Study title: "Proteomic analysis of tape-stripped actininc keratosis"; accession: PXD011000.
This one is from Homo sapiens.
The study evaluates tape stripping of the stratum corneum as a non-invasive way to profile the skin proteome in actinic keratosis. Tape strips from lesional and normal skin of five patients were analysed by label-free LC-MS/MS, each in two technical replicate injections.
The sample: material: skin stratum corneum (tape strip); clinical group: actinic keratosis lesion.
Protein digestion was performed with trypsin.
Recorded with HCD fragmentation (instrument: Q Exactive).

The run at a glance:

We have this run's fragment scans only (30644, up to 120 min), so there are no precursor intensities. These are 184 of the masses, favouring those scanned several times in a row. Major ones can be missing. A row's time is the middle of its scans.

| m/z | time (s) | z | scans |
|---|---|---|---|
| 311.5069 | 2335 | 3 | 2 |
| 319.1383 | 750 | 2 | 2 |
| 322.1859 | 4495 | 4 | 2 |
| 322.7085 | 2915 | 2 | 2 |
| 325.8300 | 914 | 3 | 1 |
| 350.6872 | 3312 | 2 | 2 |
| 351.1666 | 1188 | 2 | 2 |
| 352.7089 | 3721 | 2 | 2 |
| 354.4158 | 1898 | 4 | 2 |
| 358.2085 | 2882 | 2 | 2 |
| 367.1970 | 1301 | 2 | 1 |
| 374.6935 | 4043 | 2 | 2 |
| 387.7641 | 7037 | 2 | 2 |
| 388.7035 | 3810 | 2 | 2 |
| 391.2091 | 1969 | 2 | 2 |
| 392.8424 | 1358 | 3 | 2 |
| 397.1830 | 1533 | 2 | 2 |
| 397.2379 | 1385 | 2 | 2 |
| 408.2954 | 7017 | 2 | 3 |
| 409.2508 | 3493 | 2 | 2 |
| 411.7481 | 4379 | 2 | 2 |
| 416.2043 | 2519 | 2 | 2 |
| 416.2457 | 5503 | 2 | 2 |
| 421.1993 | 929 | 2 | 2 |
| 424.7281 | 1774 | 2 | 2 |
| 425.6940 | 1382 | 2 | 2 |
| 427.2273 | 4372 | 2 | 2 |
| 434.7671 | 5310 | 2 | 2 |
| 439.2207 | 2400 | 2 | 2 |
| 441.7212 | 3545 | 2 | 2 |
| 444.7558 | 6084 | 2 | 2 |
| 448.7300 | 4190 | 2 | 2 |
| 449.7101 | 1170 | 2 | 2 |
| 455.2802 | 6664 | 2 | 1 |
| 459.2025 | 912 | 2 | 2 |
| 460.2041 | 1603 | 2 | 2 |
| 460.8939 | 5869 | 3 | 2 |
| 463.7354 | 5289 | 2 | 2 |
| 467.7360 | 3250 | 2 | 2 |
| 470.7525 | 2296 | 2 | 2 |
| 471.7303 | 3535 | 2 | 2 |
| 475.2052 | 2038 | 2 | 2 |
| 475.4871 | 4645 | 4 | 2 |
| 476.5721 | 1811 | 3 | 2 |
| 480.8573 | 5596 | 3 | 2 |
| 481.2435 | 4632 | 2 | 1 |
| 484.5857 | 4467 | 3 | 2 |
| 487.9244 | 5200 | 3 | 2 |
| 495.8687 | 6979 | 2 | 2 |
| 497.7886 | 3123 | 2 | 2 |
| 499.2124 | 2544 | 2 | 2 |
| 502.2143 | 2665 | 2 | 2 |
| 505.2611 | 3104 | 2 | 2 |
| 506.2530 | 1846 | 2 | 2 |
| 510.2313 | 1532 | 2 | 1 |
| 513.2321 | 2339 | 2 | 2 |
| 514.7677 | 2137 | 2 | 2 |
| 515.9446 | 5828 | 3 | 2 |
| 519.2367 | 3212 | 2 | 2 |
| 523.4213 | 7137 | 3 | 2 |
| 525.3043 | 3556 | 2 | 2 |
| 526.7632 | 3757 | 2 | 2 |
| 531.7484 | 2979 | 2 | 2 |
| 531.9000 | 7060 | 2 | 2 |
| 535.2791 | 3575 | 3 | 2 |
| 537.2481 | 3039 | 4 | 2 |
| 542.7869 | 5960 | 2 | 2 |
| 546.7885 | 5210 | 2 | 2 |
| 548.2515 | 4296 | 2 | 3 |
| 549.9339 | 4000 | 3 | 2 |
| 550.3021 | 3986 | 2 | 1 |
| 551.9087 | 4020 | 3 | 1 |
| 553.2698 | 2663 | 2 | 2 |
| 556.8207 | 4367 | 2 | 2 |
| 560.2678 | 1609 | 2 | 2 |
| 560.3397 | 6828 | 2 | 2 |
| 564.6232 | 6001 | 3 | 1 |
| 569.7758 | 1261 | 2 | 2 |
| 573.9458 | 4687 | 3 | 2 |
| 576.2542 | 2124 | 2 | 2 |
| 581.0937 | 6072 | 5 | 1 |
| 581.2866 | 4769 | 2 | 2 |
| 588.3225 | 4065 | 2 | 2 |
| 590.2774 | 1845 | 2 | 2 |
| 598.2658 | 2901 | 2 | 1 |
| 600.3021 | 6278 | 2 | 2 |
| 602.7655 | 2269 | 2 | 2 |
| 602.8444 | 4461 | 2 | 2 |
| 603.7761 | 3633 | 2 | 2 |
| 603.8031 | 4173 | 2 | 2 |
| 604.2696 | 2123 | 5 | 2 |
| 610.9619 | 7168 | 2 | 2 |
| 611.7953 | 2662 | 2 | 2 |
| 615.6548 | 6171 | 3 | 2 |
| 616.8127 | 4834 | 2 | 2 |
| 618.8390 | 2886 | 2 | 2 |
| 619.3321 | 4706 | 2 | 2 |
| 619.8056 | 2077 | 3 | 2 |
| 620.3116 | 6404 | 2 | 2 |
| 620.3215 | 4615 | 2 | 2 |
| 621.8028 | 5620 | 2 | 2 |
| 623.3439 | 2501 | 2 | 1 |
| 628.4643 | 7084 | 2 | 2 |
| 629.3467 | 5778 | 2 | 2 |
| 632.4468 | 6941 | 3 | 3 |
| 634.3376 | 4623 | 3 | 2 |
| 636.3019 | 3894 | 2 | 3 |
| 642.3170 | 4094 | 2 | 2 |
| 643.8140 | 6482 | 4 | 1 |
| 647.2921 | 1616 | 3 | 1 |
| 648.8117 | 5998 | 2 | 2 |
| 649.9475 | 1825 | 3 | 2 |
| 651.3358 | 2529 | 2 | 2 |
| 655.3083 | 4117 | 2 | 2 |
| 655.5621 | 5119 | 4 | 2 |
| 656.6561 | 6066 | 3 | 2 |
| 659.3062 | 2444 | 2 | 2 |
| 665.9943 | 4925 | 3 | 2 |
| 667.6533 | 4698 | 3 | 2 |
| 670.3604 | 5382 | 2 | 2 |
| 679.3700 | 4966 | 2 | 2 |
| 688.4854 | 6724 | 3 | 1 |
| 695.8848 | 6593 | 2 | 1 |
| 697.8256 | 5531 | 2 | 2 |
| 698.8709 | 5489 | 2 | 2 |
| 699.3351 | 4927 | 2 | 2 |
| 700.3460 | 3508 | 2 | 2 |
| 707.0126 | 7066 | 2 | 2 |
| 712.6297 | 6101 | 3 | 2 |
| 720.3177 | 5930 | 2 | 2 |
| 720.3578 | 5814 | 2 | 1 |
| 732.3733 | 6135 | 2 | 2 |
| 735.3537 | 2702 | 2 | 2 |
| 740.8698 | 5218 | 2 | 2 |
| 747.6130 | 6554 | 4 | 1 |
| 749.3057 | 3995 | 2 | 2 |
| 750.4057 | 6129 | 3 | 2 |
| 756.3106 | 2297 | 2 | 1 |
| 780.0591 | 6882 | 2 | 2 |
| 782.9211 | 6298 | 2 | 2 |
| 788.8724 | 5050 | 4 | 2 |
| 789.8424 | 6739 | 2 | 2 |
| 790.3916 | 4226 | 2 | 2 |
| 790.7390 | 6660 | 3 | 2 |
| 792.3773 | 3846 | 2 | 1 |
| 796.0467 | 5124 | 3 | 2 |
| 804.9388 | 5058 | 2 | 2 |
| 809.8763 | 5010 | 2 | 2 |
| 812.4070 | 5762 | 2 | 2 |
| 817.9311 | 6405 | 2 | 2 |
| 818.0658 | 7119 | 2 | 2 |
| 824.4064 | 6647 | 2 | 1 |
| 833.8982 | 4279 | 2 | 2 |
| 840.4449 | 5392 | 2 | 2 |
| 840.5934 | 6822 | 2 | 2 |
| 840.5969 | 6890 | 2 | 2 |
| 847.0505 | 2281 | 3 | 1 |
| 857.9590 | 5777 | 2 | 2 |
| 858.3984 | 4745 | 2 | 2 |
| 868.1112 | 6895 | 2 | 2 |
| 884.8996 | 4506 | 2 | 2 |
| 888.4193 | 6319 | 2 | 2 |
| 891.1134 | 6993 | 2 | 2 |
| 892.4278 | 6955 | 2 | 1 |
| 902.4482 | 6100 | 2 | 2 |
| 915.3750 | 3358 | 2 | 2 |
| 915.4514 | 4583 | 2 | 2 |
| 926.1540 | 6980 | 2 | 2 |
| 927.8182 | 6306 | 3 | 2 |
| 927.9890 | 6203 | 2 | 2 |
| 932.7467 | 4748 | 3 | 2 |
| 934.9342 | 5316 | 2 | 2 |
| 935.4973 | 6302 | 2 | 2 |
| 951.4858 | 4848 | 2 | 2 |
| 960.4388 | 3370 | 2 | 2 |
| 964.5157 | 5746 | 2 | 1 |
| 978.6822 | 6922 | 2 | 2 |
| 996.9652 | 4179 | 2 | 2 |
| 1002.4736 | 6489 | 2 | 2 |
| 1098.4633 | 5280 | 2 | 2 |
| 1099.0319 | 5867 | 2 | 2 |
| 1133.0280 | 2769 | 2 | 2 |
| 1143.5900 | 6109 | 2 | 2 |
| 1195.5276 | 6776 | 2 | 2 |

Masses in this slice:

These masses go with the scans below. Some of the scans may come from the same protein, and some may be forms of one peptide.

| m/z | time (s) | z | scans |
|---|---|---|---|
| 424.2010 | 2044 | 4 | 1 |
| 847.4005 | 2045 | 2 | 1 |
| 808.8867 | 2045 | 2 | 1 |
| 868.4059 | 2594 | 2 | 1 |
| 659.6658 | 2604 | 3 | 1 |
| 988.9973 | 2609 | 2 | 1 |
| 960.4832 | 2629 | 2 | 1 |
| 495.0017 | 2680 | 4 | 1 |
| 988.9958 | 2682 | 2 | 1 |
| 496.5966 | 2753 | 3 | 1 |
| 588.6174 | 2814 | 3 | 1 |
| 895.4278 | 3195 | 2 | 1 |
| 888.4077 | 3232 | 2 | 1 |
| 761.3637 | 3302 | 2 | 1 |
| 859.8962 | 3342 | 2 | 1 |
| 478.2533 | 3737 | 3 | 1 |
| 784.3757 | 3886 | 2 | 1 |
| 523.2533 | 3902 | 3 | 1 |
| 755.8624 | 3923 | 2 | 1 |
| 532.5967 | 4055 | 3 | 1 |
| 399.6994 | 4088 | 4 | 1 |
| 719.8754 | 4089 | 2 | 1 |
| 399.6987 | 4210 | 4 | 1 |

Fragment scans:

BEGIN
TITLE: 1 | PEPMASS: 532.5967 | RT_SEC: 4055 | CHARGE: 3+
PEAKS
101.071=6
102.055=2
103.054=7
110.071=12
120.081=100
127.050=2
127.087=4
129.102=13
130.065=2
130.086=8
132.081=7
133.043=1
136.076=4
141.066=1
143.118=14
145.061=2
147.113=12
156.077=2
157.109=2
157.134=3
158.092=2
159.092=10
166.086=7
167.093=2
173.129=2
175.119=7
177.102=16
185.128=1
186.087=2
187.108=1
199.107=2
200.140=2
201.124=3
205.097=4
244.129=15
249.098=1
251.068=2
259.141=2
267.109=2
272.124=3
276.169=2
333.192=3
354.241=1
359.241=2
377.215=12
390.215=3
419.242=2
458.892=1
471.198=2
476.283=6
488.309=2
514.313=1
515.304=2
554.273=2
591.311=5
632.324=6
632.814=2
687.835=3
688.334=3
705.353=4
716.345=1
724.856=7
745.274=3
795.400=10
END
Leading candidate: FGQGVHH[Carbamidomethyl]GLSEGWK - 35%; alternatively FGQGVH[Carbamidomethyl]HGLSEGWK - 30%; alternatively FGQGVHHGLSE[Carbamidomethyl]GWK - 5%
The fragments leave the site open.
Peak assignments (first sequence):
Q immonium: 101.071
E immonium: 102.055
H immonium: 110.071
F immonium: 120.081
y1-H2O: 129.102
y1-NH3: 130.086
y1: 147.113
internal-GQ-CO: 158.092
W immonium: 159.092
internal-LS-CO: 173.129
a2: 177.102
internal-GQ: 186.087
internal-LS: 201.124
b2: 205.097
y2: 333.192
y3: 390.215
y9^2: 554.273
y11^2: 632.324
y12-NH3^2: 687.835
y12-NH3^2+i: 688.334
y13^2: 724.856

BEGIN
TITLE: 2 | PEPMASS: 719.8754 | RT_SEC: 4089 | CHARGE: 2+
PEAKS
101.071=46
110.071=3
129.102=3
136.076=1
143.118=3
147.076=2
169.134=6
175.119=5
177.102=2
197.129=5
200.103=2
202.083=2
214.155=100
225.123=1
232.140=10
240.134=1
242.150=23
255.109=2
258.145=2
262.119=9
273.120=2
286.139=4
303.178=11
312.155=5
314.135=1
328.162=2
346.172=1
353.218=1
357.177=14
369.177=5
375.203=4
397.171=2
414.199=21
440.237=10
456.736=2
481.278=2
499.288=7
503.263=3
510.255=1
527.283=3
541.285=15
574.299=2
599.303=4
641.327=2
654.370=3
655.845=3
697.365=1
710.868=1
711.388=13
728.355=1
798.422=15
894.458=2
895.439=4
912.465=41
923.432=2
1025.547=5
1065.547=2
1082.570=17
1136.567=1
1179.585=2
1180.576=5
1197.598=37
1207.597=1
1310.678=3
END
Leading candidate: [Carbamidomethyl]-ALDGINSGITHAGR - 55%
Peak assignments:
a1: 101.071
H immonium: 110.071
y1: 175.119
internal-NS: 202.083
a2: 214.155
y2: 232.140
internal-SGI-H2O: 240.134
b2: 242.150
internal-SGI: 258.145
internal-LDG: 286.139
y3: 303.178
b3: 357.177
b4: 414.199
y4: 440.237
y9^2: 456.736
a5: 499.288
b5: 527.283
y5: 541.285
y12^2: 599.303
b6: 641.327
y6: 654.370
y13^2: 655.845
precursor-H2O^2: 710.868
y7: 711.388
b7: 728.355
y8: 798.422
y9-H2O: 894.458
y9-NH3: 895.439
y9: 912.465
y10: 1025.547
y11-NH3: 1065.547
y11: 1082.570
b11: 1136.567
y12-H2O: 1179.585
y12-NH3: 1180.576
y12: 1197.598
b12: 1207.597
y13: 1310.678

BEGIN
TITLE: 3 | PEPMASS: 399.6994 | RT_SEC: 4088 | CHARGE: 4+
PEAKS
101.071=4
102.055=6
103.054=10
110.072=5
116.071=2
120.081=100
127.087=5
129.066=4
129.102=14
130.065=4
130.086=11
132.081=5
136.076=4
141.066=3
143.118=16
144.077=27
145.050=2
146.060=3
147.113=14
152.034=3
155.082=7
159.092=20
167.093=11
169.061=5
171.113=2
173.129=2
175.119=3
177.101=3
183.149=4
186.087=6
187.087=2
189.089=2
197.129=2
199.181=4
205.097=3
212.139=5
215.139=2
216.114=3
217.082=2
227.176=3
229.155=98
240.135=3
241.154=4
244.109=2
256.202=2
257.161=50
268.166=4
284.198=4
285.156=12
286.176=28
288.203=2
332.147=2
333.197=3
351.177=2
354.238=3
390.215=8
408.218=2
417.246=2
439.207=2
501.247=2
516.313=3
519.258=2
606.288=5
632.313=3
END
Leading candidate: FGQGVHH[Carbamidomethyl]GLSEGWK - 35%; alternatively FGQGVH[Carbamidomethyl]HGLSEGWK - 30%; alternatively [Carbamidomethyl]-FGQGVHHGLSEGWK - 10%
The fragments leave the site open.
Peak assignments (first sequence):
Q immonium: 101.071
E immonium: 102.055
H immonium: 110.072
F immonium: 120.081
y1-H2O: 129.102
y1-NH3: 130.086
y1: 147.113
W immonium: 159.092
a2: 177.101
b2-H2O: 187.087
b2: 205.097
internal-QGV: 285.156
y2: 333.197
y3: 390.215
b8^2: 439.207
y4-H2O: 501.247
y4: 519.258
y5: 606.288
y11^2: 632.313

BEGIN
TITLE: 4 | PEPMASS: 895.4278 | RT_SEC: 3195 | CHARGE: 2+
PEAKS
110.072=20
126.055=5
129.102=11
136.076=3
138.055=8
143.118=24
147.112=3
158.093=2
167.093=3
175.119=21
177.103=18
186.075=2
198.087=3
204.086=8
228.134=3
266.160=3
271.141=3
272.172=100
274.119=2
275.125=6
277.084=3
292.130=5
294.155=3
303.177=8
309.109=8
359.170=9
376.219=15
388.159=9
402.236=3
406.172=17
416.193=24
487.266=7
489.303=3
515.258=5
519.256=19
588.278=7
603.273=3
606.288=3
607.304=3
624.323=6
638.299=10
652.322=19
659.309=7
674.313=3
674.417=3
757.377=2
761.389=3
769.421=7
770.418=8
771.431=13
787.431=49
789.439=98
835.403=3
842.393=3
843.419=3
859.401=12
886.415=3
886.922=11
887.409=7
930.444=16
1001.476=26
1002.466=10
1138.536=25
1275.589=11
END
Leading candidate: [Delta:H(2)C(2)]-FGQGVHHAAGQAGNEAGR - 90%
Peak assignments:
H immonium: 110.072
y1-NH3: 158.093
y1: 175.119
internal-GVH: 294.155
y3: 303.177
b3: 359.170
b4: 416.193
a5: 487.266
b5: 515.258
a6: 624.323
y13^2: 638.299
b6: 652.322
y7: 674.313
b8-H2O: 842.393
y9: 859.401
precursor-H2O^2: 886.415
precursor-NH3^2: 886.922
y10: 930.444
y11: 1001.476
y12: 1138.536
y13: 1275.589

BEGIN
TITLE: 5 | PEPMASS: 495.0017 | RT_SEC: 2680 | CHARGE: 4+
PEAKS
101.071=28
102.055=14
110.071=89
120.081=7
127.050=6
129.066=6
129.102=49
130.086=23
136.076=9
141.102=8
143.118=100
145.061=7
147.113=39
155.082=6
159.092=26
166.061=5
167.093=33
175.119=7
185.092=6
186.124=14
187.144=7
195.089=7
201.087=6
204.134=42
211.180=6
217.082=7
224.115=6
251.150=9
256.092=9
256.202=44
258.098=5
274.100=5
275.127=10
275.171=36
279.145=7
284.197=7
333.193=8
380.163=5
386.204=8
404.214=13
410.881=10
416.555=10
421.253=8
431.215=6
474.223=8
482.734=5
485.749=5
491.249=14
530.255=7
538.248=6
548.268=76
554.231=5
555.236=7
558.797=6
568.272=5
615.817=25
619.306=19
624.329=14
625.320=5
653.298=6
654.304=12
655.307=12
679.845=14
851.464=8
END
Leading candidate: [Carbamidomethyl]-LIHHGVHHGANQAGSEAGK - 70%
Peak assignments:
Q immonium: 101.071
E immonium: 102.055
H immonium: 110.071
internal-GS-H2O: 127.050
internal-GA: 129.066
y1-H2O: 129.102
y1-NH3: 130.086
a1: 143.118
internal-GS: 145.061
y1: 147.113
internal-HG-CO: 167.093
y2-H2O: 186.124
internal-HG: 195.089
internal-EA: 201.087
y2: 204.134
internal-SE: 217.082
internal-IH: 251.150
a2: 256.202
internal-HH: 275.127
y3: 275.171
b2: 284.197
y4-H2O: 386.204
y4: 404.214
b11^3: 410.881
b3: 421.253
internal-HHGV: 431.215
y5-NH3: 474.223
y5: 491.249
y6-H2O: 530.255
y6: 548.268
b10^2: 558.797
b16^3: 568.272
b11^2: 615.817
y7: 619.306
b12^2: 679.845
b7: 851.464

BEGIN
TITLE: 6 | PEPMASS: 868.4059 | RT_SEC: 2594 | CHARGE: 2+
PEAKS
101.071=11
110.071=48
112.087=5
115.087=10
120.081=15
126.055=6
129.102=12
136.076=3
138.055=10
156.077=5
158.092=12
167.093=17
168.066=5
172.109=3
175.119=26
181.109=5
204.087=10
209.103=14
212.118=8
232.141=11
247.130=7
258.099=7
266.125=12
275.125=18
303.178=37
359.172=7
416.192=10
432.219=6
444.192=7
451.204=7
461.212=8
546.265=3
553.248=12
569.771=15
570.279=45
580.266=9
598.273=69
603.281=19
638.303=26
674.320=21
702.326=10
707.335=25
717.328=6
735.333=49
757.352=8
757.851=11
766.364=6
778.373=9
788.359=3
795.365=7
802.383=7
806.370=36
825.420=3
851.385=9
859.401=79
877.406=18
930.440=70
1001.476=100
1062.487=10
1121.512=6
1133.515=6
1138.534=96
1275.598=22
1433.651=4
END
Leading candidate: FGQGAHHAAGQAGNEAGR - 99%
Peak assignments:
Q immonium: 101.071
H immonium: 110.071
R-NH3 immonium: 112.087
F immonium: 120.081
y1-NH3: 158.092
y1: 175.119
internal-AH-CO: 181.109
internal-AH: 209.103
y2: 232.141
internal-HH-CO: 247.130
internal-GAH: 266.125
internal-HH: 275.125
y3: 303.178
y4: 432.219
b5-NH3: 444.192
b5: 461.212
y5: 546.265
y12^2: 569.771
a6: 570.279
b6-H2O: 580.266
b6: 598.273
y6: 603.281
y13^2: 638.303
y7: 674.320
y15^2: 702.326
a7: 707.335
b15^2: 717.328
b7: 735.333
y16-H2O^2: 757.352
y16-NH3^2: 757.851
y16^2: 766.364
a8: 778.373
b8-H2O: 788.359
y8: 802.383
b8: 806.370
y9: 859.401
b9: 877.406
y10: 930.440
y11: 1001.476
b11: 1062.487
y12-NH3: 1121.512
b12: 1133.515
y12: 1138.534
y13: 1275.598
b15: 1433.651

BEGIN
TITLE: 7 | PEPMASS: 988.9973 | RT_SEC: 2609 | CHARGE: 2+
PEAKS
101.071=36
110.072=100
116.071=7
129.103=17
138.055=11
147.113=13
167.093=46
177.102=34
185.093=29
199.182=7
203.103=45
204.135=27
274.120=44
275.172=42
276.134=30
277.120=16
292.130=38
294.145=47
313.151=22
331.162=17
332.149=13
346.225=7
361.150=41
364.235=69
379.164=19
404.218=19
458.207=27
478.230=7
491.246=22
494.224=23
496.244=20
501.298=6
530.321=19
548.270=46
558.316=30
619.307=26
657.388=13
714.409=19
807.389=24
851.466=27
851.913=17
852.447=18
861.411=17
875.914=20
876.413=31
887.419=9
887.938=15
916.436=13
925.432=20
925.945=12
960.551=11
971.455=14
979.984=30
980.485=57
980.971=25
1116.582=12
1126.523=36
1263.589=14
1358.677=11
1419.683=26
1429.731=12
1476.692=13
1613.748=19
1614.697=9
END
Leading candidate: LIHH[Carbamidomethyl]GVHHGANQAGSEAGK - 40%; alternatively LIHHGVH[Carbamidomethyl]HGANQAGSEAGK - 20%
The fragments leave the site open.
Peak assignments (first sequence):
Q immonium: 101.071
H immonium: 110.072
y1-H2O: 129.103
y1: 147.113
a2: 199.182
y2: 204.135
y3: 275.172
internal-HH[Carbamidomethyl]: 332.149
b3-H2O: 346.225
b3: 364.235
y4: 404.218
y10-NH3^2: 458.207
y5: 491.246
a4: 530.321
y6: 548.270
b4: 558.316
y7: 619.307
b6: 714.409
y16^2: 807.389
b7: 851.466
b16^2: 851.913
y9: 861.411
y17^2: 875.914
y17^2+i: 876.413
y11-H2O: 971.455
precursor-H2O^2: 979.984
precursor-NH3^2: 980.485
b10: 1116.582
y12: 1126.523
y13: 1263.589
b12: 1358.677
y15: 1419.683
b13: 1429.731
y16: 1613.748

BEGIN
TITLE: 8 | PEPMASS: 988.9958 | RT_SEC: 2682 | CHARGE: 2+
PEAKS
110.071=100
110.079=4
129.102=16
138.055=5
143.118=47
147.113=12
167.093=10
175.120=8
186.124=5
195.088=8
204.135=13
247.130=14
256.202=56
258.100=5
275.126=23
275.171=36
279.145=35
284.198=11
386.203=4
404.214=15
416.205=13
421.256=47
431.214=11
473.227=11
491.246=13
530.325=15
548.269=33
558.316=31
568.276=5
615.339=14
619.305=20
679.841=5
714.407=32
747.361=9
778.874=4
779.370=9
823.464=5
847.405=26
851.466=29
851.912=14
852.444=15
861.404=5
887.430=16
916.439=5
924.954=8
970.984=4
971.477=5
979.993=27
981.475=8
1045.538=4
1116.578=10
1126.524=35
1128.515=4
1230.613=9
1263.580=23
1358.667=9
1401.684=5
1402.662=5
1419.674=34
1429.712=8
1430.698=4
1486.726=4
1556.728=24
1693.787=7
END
Leading candidate: [Carbamidomethyl]-LIHHGVHHGANQAGSEAGK - 70%
Peak assignments:
H immonium: 110.071
y1-H2O: 129.102
a1: 143.118
y1: 147.113
internal-HG-CO: 167.093
y2-H2O: 186.124
internal-HG: 195.088
y2: 204.135
internal-HH-CO: 247.130
a2: 256.202
internal-HH: 275.126
y3: 275.171
b2: 284.198
y4-H2O: 386.203
y4: 404.214
b3: 421.256
y9^2: 431.214
y5-H2O: 473.227
y5: 491.246
y6: 548.269
b4: 558.316
b5: 615.339
y7: 619.305
b12^2: 679.841
b6: 714.407
y8: 747.361
y16^2: 778.874
a7: 823.464
y17^2: 847.405
b7: 851.466
b16^2: 851.912
y9: 861.404
b17^2: 887.430
precursor-H2O^2: 979.993
b9: 1045.538
b10: 1116.578
y12: 1126.524
b11: 1230.613
y13: 1263.580
b12: 1358.667
y15-H2O: 1401.684
y15-NH3: 1402.662
y15: 1419.674
b13: 1429.712
b14: 1486.726
y16: 1556.728
y17: 1693.787

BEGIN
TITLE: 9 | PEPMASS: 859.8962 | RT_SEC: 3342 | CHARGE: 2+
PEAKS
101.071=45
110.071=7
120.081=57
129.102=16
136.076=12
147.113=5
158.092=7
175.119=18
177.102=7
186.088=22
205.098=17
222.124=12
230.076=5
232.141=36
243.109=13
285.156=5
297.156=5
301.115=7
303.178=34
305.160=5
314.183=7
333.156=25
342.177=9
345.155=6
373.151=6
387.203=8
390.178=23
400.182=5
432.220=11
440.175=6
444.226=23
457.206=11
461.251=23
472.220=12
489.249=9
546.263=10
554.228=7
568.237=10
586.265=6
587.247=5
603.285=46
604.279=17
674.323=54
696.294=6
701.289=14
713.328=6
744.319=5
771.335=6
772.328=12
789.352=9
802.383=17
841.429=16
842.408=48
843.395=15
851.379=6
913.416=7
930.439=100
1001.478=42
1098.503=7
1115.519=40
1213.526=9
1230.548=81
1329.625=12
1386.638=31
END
Leading candidate: FGQGVDNAAGQAGNEAGR - 99%
Peak assignments:
Q immonium: 101.071
F immonium: 120.081
y1-NH3: 158.092
y1: 175.119
a2: 177.102
internal-GQ: 186.088
b2: 205.098
internal-DN: 230.076
y2: 232.141
internal-GQG: 243.109
internal-QGV: 285.156
internal-DNA: 301.115
y3: 303.178
a3: 305.160
b3: 333.156
internal-GQGV: 342.177
b4-NH3: 373.151
b4: 390.178
internal-QGVD: 400.182
y4: 432.220
y10-NH3^2: 457.206
a5: 461.251
b5-NH3: 472.220
b5: 489.249
y5: 546.263
b6-H2O: 586.265
b6-NH3: 587.247
y6: 603.285
b6: 604.279
y7: 674.323
b7-NH3: 701.289
b8-NH3: 772.328
b8: 789.352
y8: 802.383
precursor-NH3^2: 851.379
y10-NH3: 913.416
y10: 930.439
y11: 1001.478
b12-H2O: 1098.503
y12: 1115.519
y13-NH3: 1213.526
y13: 1230.548
y14: 1329.625
y15: 1386.638

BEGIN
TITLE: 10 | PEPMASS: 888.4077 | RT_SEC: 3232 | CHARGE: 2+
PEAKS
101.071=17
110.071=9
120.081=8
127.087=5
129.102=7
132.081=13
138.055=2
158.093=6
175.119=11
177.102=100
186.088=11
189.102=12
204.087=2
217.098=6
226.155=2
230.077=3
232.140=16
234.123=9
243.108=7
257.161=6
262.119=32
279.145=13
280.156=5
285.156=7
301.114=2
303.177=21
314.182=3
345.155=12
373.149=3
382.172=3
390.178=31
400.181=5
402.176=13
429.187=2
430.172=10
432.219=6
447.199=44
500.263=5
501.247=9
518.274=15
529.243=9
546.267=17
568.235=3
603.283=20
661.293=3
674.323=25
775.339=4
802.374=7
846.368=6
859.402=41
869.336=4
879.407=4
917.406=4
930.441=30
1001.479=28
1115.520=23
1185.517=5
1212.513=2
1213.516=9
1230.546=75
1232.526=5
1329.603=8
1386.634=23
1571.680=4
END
Against scan 9, the neutral mass is about 57.02 Da heavier. The peaks in common include scan 9's y6, y7, y8, y10, y11, y12, y14 and y15. Shifted by that mass: scan 9's b2 to 262.119, b3 to 390.178, b4 to 447.199, b5 to 546.267, b6 to 661.293.
Leading candidate: [Carbamidomethyl]-FGQGVDNAAGQAGNEAGR - 65%
Peak assignments:
Q immonium: 101.071
F immonium: 120.081
y1-NH3: 158.093
y1: 175.119
a1: 177.102
internal-GQ: 186.088
internal-DN: 230.077
y2: 232.140
a2: 234.123
internal-GQG: 243.108
b2: 262.119
internal-QGV: 285.156
internal-DNA: 301.114
y3: 303.177
b3-NH3: 373.149
b3: 390.178
internal-QGVD: 400.181
b4-H2O: 429.187
b4-NH3: 430.172
y4: 432.219
b4: 447.199
y11^2: 501.247
a5: 518.274
b5-NH3: 529.243
b5: 546.267
y6: 603.283
b6: 661.293
y7: 674.323
b7: 775.339
y8: 802.374
b8: 846.368
y9: 859.402
precursor-H2O^2: 879.407
b9: 917.406
y10: 930.441
y11: 1001.479
y12: 1115.520
b13-NH3: 1213.516
b13: 1230.546
y14: 1329.603
y15: 1386.634

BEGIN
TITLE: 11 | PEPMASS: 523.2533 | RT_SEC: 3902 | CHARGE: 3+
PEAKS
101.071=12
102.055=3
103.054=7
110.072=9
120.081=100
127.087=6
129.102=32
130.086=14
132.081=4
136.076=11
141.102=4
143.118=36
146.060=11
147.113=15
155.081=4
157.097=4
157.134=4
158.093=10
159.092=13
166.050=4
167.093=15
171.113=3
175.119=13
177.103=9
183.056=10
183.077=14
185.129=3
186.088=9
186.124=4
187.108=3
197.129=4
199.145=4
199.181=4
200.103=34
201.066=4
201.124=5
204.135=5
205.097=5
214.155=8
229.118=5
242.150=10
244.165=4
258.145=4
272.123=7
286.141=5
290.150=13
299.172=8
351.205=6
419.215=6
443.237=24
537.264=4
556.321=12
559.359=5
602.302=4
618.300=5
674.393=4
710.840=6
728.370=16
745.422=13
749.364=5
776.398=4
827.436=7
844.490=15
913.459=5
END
Leading candidate: FGQGAH[Carbamidomethyl]HGLSEGWK - 35%
Peak assignments:
Q immonium: 101.071
E immonium: 102.055
H immonium: 110.072
F immonium: 120.081
y1-H2O: 129.102
y1-NH3: 130.086
y1: 147.113
W immonium: 159.092
a2: 177.103
b2: 205.097
internal-GLS: 258.145
y11^2: 618.300
y13^2: 710.840
y7: 776.398
y8: 913.459

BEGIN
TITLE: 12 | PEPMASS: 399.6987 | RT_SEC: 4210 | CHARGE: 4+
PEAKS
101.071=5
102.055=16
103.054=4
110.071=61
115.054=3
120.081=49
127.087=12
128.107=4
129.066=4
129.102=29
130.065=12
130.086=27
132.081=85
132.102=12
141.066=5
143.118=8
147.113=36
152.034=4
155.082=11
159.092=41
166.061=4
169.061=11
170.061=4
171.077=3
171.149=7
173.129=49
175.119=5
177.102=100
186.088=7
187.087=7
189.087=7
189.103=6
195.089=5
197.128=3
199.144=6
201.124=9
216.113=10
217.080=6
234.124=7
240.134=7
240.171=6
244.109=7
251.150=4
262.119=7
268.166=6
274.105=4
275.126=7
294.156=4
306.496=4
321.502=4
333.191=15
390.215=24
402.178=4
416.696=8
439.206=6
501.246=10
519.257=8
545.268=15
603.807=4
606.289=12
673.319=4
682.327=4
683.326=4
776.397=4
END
Leading candidate: [Carbamidomethyl]-FGQGVHHGLSEGWK - 65%
Peak assignments:
Q immonium: 101.071
E immonium: 102.055
H immonium: 110.071
F immonium: 120.081
y1-H2O: 129.102
y1-NH3: 130.086
y1: 147.113
W immonium: 159.092
internal-LS-CO: 173.129
a1: 177.102
internal-GQ: 186.088
internal-SE-CO: 189.087
internal-HG: 195.089
internal-LS: 201.124
internal-SE: 217.080
a2: 234.124
b2-H2O: 244.109
b2: 262.119
internal-SEG: 274.105
internal-HH: 275.126
internal-GVH: 294.156
y2: 333.191
y3: 390.215
b8^2: 439.206
y4-H2O: 501.246
y4: 519.257
y11^2: 603.807
y5: 606.289
b6: 683.326
y7: 776.397

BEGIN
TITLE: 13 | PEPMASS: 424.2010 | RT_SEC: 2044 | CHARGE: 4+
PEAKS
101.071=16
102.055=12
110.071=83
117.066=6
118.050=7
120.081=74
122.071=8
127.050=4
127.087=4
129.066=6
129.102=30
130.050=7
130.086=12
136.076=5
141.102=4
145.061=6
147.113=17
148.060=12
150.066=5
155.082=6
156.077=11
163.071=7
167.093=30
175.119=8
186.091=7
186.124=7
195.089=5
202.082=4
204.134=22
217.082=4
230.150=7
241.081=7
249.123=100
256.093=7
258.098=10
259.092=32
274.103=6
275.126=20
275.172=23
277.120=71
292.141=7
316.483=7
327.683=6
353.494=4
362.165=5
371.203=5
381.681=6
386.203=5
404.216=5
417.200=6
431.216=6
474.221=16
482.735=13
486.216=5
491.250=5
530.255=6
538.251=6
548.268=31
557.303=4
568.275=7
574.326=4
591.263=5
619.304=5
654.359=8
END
Leading candidate: HHGVHHGANQAGSEAGK - 90%
Peak assignments:
Q immonium: 101.071
E immonium: 102.055
H immonium: 110.071
y1-H2O: 129.102
y1-NH3: 130.086
y1: 147.113
y2-H2O: 186.124
y2: 204.134
internal-GSE-H2O: 256.093
internal-GSE: 274.103
b2: 275.126
y3: 275.172
b9^3: 316.483
b7^2: 381.681
y4-H2O: 386.203
y4: 404.216
b8^2: 417.200
b4: 431.216
b9^2: 474.221
y5: 491.250
y6-H2O: 530.255
b10^2: 538.251
y6: 548.268
b5: 568.275
y7: 619.304

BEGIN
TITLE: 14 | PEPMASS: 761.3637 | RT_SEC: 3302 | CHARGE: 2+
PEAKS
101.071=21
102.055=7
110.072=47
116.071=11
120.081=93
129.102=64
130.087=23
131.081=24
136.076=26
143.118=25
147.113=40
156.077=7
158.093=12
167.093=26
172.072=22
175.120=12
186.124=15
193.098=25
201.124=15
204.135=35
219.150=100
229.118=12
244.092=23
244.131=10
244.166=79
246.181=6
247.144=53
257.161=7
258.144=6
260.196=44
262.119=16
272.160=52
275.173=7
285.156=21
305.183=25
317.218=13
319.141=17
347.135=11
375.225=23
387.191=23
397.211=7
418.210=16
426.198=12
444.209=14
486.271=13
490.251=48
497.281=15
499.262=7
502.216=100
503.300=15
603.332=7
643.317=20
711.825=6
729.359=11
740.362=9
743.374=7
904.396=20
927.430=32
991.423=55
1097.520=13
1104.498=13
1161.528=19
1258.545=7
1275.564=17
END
Leading candidate: VFNGLSNM[Oxidation]GSH[Carbamidomethyl]TGK - 90%
Peak assignments:
H immonium: 110.072
F immonium: 120.081
y1-H2O: 129.102
y1-NH3: 130.087
y1: 147.113
y2-H2O: 186.124
y2: 204.135
a2: 219.150
b2: 247.144
internal-GLS: 258.144
internal-NGL: 285.156
y3: 305.183
internal-FNG: 319.141
b4: 418.210
y4: 499.262
y6: 643.317
y13^2: 711.825
precursor-CH4SO^2: 729.359
y8: 904.396
y9-CH4SO: 927.430
y9: 991.423
y10: 1104.498
y11: 1161.528
y12-NH3: 1258.545
y12: 1275.564

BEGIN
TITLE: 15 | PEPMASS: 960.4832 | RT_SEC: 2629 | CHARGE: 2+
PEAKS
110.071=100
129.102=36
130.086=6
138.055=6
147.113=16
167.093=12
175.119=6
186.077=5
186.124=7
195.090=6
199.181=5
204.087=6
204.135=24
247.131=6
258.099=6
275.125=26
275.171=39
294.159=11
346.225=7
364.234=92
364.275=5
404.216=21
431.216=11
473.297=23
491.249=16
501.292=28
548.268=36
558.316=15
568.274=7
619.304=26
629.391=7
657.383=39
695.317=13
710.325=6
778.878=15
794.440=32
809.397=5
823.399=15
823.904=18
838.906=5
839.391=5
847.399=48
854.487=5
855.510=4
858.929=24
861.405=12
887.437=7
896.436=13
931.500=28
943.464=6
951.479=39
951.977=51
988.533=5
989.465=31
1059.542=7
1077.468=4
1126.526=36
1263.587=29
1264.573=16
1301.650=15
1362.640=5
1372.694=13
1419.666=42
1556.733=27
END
Compared with scan 13, this peptide measures about 226.18 Da heavier. Recurring here: that scan's y1, y2, y3, y4, y5, y6 and y7. Moved by the same mass: that scan's b2 to 501.292 (b4 here), b4 to 657.383 (b6 here), b5 to 794.440 (b7 here).
Leading candidate: LIHHGVHHGANQAGSEAGK - 99%
Peak assignments:
H immonium: 110.071
y1-H2O: 129.102
y1-NH3: 130.086
y1: 147.113
internal-HG-CO: 167.093
y2-H2O: 186.124
internal-HG: 195.090
a2: 199.181
y2: 204.135
internal-HH-CO: 247.131
internal-HH: 275.125
y3: 275.171
internal-HGV: 294.159
b3-H2O: 346.225
b3: 364.234
y4: 404.216
internal-HHGV: 431.216
a4: 473.297
y5: 491.249
b4: 501.292
y6: 548.268
b5: 558.316
y7: 619.304
a6: 629.391
b6: 657.383
y16^2: 778.878
b7: 794.440
b16^2: 823.399
b16^2+i: 823.904
y17^2: 847.399
b17^2: 858.929
y9: 861.405
b18^2: 887.437
b8: 931.500
precursor-H2O^2: 951.479
precursor-NH3^2: 951.977
b9: 988.533
y11: 989.465
b10: 1059.542
y12: 1126.526
y13: 1263.587
b12: 1301.650
y14: 1362.640
b13: 1372.694
y15: 1419.666
y16: 1556.733

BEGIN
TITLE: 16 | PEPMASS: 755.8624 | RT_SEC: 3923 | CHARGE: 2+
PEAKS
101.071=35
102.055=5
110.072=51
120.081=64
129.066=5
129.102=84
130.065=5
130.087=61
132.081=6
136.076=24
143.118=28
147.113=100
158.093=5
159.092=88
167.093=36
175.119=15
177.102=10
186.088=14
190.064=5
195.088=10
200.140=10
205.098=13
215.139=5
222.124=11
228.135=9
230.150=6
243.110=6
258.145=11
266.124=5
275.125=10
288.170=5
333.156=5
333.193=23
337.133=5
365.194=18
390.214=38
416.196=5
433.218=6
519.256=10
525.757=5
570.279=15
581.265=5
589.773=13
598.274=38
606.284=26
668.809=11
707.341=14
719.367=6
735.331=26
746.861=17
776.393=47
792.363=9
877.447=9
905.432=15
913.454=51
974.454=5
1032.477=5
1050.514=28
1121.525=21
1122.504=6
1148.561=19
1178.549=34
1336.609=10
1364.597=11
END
Leading candidate: FGQGAHHGLSEGWK - 99%
Peak assignments:
Q immonium: 101.071
E immonium: 102.055
H immonium: 110.072
F immonium: 120.081
internal-GA: 129.066
y1-H2O: 129.102
y1-NH3: 130.087
y1: 147.113
internal-GQ-CO: 158.093
W immonium: 159.092
internal-HG-CO: 167.093
a2: 177.102
internal-GQ: 186.088
internal-HG: 195.088
b2: 205.098
internal-GQG: 243.110
internal-GLS: 258.145
internal-GAH: 266.124
internal-HH: 275.125
b3: 333.156
y2: 333.193
y3: 390.214
y4: 519.256
y9^2: 525.757
a6: 570.279
b12-NH3^2: 581.265
b12^2: 589.773
b6: 598.274
y5: 606.284
a7: 707.341
y6: 719.367
b7: 735.331
precursor-H2O^2: 746.861
y7: 776.393
b8: 792.363
a9: 877.447
b9: 905.432
y8: 913.454
b10-H2O: 974.454
y9: 1050.514
b11: 1121.525
b12: 1178.549
b13: 1364.597

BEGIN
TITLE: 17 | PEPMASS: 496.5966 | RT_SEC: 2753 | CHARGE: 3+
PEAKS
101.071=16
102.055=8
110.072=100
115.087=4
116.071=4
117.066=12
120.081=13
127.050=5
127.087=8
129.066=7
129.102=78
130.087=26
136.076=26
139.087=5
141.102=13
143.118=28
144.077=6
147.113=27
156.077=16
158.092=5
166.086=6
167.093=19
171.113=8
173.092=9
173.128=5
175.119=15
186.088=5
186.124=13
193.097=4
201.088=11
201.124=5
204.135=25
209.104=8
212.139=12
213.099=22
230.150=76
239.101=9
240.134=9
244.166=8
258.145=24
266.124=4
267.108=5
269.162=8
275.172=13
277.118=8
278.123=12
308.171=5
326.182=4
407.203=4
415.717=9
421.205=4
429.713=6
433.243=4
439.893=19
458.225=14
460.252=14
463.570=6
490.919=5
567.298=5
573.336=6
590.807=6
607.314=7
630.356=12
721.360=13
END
Leading candidate: VAHE[Carbamidomethyl]INHGIGQAGK - 45%; alternatively VAHEINH[Carbamidomethyl]GIGQAGK - 20%; alternatively VAH[Carbamidomethyl]EINHGIGQAGK - 5%
The fragments leave the site open.
Peak assignments (first sequence):
Q immonium: 101.071
H immonium: 110.072
y1-H2O: 129.102
y1-NH3: 130.087
a2: 143.118
y1: 147.113
b2: 171.113
y2-H2O: 186.124
y2: 204.135
y3-NH3: 258.145
y3: 275.172
b3: 308.171
b7-NH3^2: 421.205
b7^2: 429.713
y12^3: 439.893
b8^2: 458.225
y5: 460.252
y13^3: 463.570
precursor-NH3^3: 490.919
y6: 573.336
y11^2: 590.807
b5: 607.314
y7: 630.356
b6: 721.360

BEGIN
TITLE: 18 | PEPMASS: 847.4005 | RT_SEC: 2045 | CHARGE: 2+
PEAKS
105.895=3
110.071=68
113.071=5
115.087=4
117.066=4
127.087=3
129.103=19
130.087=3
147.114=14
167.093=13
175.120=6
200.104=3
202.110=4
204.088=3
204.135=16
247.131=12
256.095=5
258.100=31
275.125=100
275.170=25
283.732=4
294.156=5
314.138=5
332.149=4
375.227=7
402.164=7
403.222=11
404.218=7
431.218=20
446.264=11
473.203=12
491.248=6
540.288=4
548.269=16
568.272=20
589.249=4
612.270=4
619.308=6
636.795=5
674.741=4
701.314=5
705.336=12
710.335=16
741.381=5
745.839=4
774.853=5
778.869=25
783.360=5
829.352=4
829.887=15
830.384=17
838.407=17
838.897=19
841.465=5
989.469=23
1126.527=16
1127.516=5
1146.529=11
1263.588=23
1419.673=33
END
The same neutral mass as scan 13, in a different charge state and at about the same time. Recurring here: scan 13's b5, y1, y2, y3, y4, y5, y6 and y7.
Leading candidate: HHGVHHGANQAGSEAGK - 99%
Peak assignments:
H immonium: 110.071
y1-H2O: 129.103
y1-NH3: 130.087
y1: 147.114
internal-QA: 200.104
y2: 204.135
a2: 247.131
b2: 275.125
y3: 275.170
internal-HGV: 294.156
b3-H2O: 314.138
b3: 332.149
a4: 403.222
y4: 404.218
b4: 431.218
y5: 491.248
y6: 548.269
b5: 568.272
y7: 619.308
b13-H2O^2: 636.795
b14-H2O^2: 701.314
b6: 705.336
y15^2: 710.335
b15^2: 745.839
y16^2: 778.869
precursor-NH3^2: 838.897
y11: 989.469
y12: 1126.527
b11: 1146.529
y13: 1263.588
y15: 1419.673

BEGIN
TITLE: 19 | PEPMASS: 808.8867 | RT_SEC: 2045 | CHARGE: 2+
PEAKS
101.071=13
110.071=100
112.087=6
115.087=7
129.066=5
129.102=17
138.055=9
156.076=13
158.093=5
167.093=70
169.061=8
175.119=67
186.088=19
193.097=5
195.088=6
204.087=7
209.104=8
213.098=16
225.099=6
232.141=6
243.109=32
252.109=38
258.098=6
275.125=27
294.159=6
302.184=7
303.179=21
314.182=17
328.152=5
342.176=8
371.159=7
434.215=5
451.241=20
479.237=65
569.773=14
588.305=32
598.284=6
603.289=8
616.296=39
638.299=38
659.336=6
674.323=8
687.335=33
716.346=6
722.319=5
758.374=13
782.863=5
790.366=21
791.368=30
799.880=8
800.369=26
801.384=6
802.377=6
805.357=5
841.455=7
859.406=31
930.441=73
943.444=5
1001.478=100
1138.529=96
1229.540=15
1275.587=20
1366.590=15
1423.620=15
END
Against scan 4, this peptide measures about 173.08 Da lighter. Shared peaks include scan 4's y3, y7, y9, y10, y11, y12, y13 and y13^2. Moved by the same mass: that scan's b3 to 186.088 (b2 here), b4 to 243.109 (b3 here), b5 to 342.176 (b4 here), b6 to 479.237 (b5 here).
Leading candidate: GQGVHHAAGQAGNEAGR - 99%
Peak assignments:
Q immonium: 101.071
H immonium: 110.071
R-NH3 immonium: 112.087
internal-AG: 129.066
a2: 158.093
b2-NH3: 169.061
y1: 175.119
b2: 186.088
internal-HA: 209.104
b3-H2O: 225.099
y2: 232.141
b3: 243.109
internal-HH: 275.125
y3: 303.179
a4: 314.182
b4: 342.176
a5: 451.241
b5: 479.237
y12^2: 569.773
a6: 588.305
b6-H2O: 598.284
y6: 603.289
b6: 616.296
y13^2: 638.299
a7: 659.336
y7: 674.323
b7: 687.335
y15^2: 716.346
b8: 758.374
precursor-H2O^2: 799.880
precursor-NH3^2: 800.369
y8: 802.377
y9: 859.406
y10: 930.441
b10: 943.444
y11: 1001.478
y12: 1138.529
y13: 1275.587

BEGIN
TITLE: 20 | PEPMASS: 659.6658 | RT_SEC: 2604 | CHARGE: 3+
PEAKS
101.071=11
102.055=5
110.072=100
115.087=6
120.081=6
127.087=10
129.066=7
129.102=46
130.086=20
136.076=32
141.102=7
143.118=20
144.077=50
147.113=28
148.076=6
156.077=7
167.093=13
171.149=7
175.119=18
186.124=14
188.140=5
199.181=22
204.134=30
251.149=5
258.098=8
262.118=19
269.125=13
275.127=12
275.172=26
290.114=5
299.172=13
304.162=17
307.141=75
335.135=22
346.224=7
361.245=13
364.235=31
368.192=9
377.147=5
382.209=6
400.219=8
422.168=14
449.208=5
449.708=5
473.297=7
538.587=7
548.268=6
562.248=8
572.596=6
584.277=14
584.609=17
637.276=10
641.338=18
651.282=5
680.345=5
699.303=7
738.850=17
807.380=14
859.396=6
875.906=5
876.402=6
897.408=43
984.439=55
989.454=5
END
Leading candidate: LIHHGVH[Carbamidomethyl]HGANQAGSEAGK - 20%; alternatively LIHHGVHH[Carbamidomethyl]GANQAGSEAGK - 20%
The fragments leave the site open.
Peak assignments (first sequence):
Q immonium: 101.071
E immonium: 102.055
H immonium: 110.072
y1-H2O: 129.102
y1-NH3: 130.086
y1: 147.113
y2-H2O: 186.124
a2: 199.181
y2: 204.134
b4^2: 251.149
y3: 275.172
b3-H2O: 346.224
b3: 364.235
y16^3: 538.587
y6: 548.268
y17^3: 584.277
y17^3+i: 584.609
y15^2: 738.850
y16^2: 807.380
y17^2: 875.906
y17^2+i: 876.402

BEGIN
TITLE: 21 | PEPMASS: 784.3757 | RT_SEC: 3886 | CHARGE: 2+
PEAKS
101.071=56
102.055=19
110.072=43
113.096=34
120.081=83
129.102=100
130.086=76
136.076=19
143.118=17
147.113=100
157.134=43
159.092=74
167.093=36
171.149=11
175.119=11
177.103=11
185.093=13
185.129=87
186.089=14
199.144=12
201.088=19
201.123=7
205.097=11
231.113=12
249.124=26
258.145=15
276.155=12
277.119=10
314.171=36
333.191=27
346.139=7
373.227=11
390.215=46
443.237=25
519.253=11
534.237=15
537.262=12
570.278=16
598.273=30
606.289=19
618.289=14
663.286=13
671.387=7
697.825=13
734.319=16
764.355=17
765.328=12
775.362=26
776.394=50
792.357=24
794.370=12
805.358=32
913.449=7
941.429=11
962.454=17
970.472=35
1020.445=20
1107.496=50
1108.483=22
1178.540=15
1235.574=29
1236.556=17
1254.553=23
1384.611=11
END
Relative to scan 16, the neutral mass is about 57.03 Da heavier. Recurring here: scan 16's b2, b6, y1, y2, y3, y4, y5 and y7. Shifted by that mass, divided by the ion's charge: that scan's b7 to 792.357, b9 to 962.454, b11 to 1178.540, b12 to 1235.574, b12^2 to 618.289.
Leading candidate: FGQGAHH[Carbamidomethyl]GLSEGWK - 70%
Peak assignments:
Q immonium: 101.071
E immonium: 102.055
H immonium: 110.072
F immonium: 120.081
y1-H2O: 129.102
y1-NH3: 130.086
y1: 147.113
W immonium: 159.092
a2: 177.103
internal-GQ: 186.089
internal-LS: 201.123
b2: 205.097
internal-GLS: 258.145
y2: 333.191
y3: 390.215
y4: 519.253
a6: 570.278
b6: 598.273
y5: 606.289
b12^2: 618.289
a7: 764.355
precursor-H2O^2: 775.362
y7: 776.394
b7: 792.357
b9: 962.454
y8: 970.472
b11: 1178.540
b12: 1235.574

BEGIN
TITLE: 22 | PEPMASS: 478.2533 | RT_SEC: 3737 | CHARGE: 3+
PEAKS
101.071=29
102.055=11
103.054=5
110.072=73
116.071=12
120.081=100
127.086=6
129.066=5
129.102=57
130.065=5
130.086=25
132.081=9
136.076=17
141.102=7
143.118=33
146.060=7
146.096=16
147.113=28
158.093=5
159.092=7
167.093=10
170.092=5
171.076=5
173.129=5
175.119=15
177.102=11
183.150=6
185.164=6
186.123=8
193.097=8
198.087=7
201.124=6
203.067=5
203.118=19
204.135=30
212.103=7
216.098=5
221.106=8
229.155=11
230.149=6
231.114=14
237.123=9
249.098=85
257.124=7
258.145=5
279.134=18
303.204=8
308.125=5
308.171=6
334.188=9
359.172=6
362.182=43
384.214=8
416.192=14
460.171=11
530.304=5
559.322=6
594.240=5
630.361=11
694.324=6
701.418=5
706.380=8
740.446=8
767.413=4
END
Leading candidate: [Delta:H(2)C(2)]-FGQGIHHAAGQVGK - 85%
Peak assignments:
Q immonium: 101.071
H immonium: 110.072
F immonium: 120.081
y1-H2O: 129.102
y1-NH3: 130.086
a1: 146.096
y1: 147.113
y2-H2O: 186.123
a2: 203.118
y2: 204.135
b2: 231.114
internal-AGQ: 257.124
y3: 303.204
internal-GIH: 308.171
b3: 359.172
y8^2: 384.214
b4: 416.192
y6: 559.322
y7: 630.361
y8: 767.413

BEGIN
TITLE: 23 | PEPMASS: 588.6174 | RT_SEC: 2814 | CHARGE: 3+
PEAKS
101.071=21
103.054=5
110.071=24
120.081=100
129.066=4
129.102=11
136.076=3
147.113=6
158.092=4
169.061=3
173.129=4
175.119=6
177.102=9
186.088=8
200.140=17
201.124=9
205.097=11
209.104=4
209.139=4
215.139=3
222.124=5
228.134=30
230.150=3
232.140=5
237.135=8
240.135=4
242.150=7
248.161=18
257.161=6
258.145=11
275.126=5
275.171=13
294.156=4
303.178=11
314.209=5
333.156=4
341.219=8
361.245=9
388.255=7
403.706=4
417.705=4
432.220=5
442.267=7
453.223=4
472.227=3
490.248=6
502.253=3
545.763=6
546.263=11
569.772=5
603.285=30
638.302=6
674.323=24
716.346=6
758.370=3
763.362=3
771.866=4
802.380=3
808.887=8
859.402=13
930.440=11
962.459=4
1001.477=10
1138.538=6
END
Compared with scan 4, this peptide measures about 26.01 Da lighter. Shared peaks include scan 4's y1, y3, y7, y9, y10, y11, y12 and y13^2. Moved by the same mass: that scan's b3 to 333.156.
Leading candidate: FGQGVHHAAGQAGNEAGR - 99%
Peak assignments:
Q immonium: 101.071
H immonium: 110.071
F immonium: 120.081
internal-AG: 129.066
y1-NH3: 158.092
y1: 175.119
a2: 177.102
internal-GQ: 186.088
b2: 205.097
internal-HA: 209.104
internal-VH-CO: 209.139
y2: 232.140
internal-VH: 237.135
internal-HH: 275.126
internal-GVH: 294.156
y3: 303.178
b3: 333.156
b8^2: 417.705
y4: 432.220
b9^2: 453.223
b11^2: 545.763
y5: 546.263
y12^2: 569.772
y6: 603.285
y13^2: 638.302
y7: 674.323
y15^2: 716.346
b7: 763.362
y16-NH3^2: 771.866
y8: 802.380
y17^2: 808.887
y9: 859.402
y10: 930.440
b10: 962.459
y11: 1001.477
y12: 1138.538

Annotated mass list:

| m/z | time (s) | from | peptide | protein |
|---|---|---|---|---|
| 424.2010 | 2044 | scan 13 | HHGVHHGANQAGSEAGK | SBSN |
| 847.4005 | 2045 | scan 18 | HHGVHHGANQAGSEAGK | SBSN |
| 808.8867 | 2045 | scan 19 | GQGVHHAAGQAGNEAGR | SBSN |
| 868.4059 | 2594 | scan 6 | FGQGAHHAAGQAGNEAGR | SBSN |
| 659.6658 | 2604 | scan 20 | LIHHGVH[Carbamidomethyl]HGANQAGSEAGK (only a guess) | SBSN, if the peptide is right |
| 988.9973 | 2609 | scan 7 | LIHH[Carbamidomethyl]GVHHGANQAGSEAGK (only a guess) | SBSN, if the peptide is right |
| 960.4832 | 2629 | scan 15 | LIHHGVHHGANQAGSEAGK | SBSN |
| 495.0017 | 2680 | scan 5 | [Carbamidomethyl]-LIHHGVHHGANQAGSEAGK (uncertain) | SBSN, if the peptide is right |
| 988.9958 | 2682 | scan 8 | [Carbamidomethyl]-LIHHGVHHGANQAGSEAGK (uncertain) | SBSN, if the peptide is right |
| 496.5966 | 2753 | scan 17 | VAHE[Carbamidomethyl]INHGIGQAGK (only a guess) | SBSN, if the peptide is right |
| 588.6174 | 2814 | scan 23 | FGQGVHHAAGQAGNEAGR | SBSN |
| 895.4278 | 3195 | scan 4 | [Delta:H(2)C(2)]-FGQGVHHAAGQAGNEAGR | SBSN |
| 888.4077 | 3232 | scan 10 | [Carbamidomethyl]-FGQGVDNAAGQAGNEAGR (uncertain) | SBSN, if the peptide is right |
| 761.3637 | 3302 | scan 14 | VFNGLSNM[Oxidation]GSH[Carbamidomethyl]TGK | SBSN |
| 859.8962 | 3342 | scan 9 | FGQGVDNAAGQAGNEAGR | SBSN |
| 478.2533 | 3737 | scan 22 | [Delta:H(2)C(2)]-FGQGIHHAAGQVGK | SBSN |
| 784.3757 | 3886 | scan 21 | FGQGAHH[Carbamidomethyl]GLSEGWK (uncertain) | SBSN, if the peptide is right |
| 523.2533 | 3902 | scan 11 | FGQGAH[Carbamidomethyl]HGLSEGWK (only a guess) | SBSN, if the peptide is right |
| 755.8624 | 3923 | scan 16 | FGQGAHHGLSEGWK | SBSN |
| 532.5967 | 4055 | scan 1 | FGQGVHH[Carbamidomethyl]GLSEGWK (only a guess) | SBSN, if the peptide is right |
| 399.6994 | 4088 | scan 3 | FGQGVHH[Carbamidomethyl]GLSEGWK (only a guess) | SBSN, if the peptide is right |
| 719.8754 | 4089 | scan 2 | [Carbamidomethyl]-ALDGINSGITHAGR (uncertain) | SBSN, if the peptide is right |
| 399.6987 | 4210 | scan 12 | [Carbamidomethyl]-FGQGVHHGLSEGWK (uncertain) | SBSN, if the peptide is right |

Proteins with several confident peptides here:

- Scans 4, 6, 9, 13, 14, 15, 16, 18, 19, 22 and 23: 9 peptides of Suprabasin (SBSN, Q6UWP8). These scans cover residues 68-81, 133-187, 206-219, 224-237 and 242-259 of its 590 residues. Scans 1, 2, 3, 5, 7, 8, 10, 11, 12, 17, 20 and 21 may belong here too.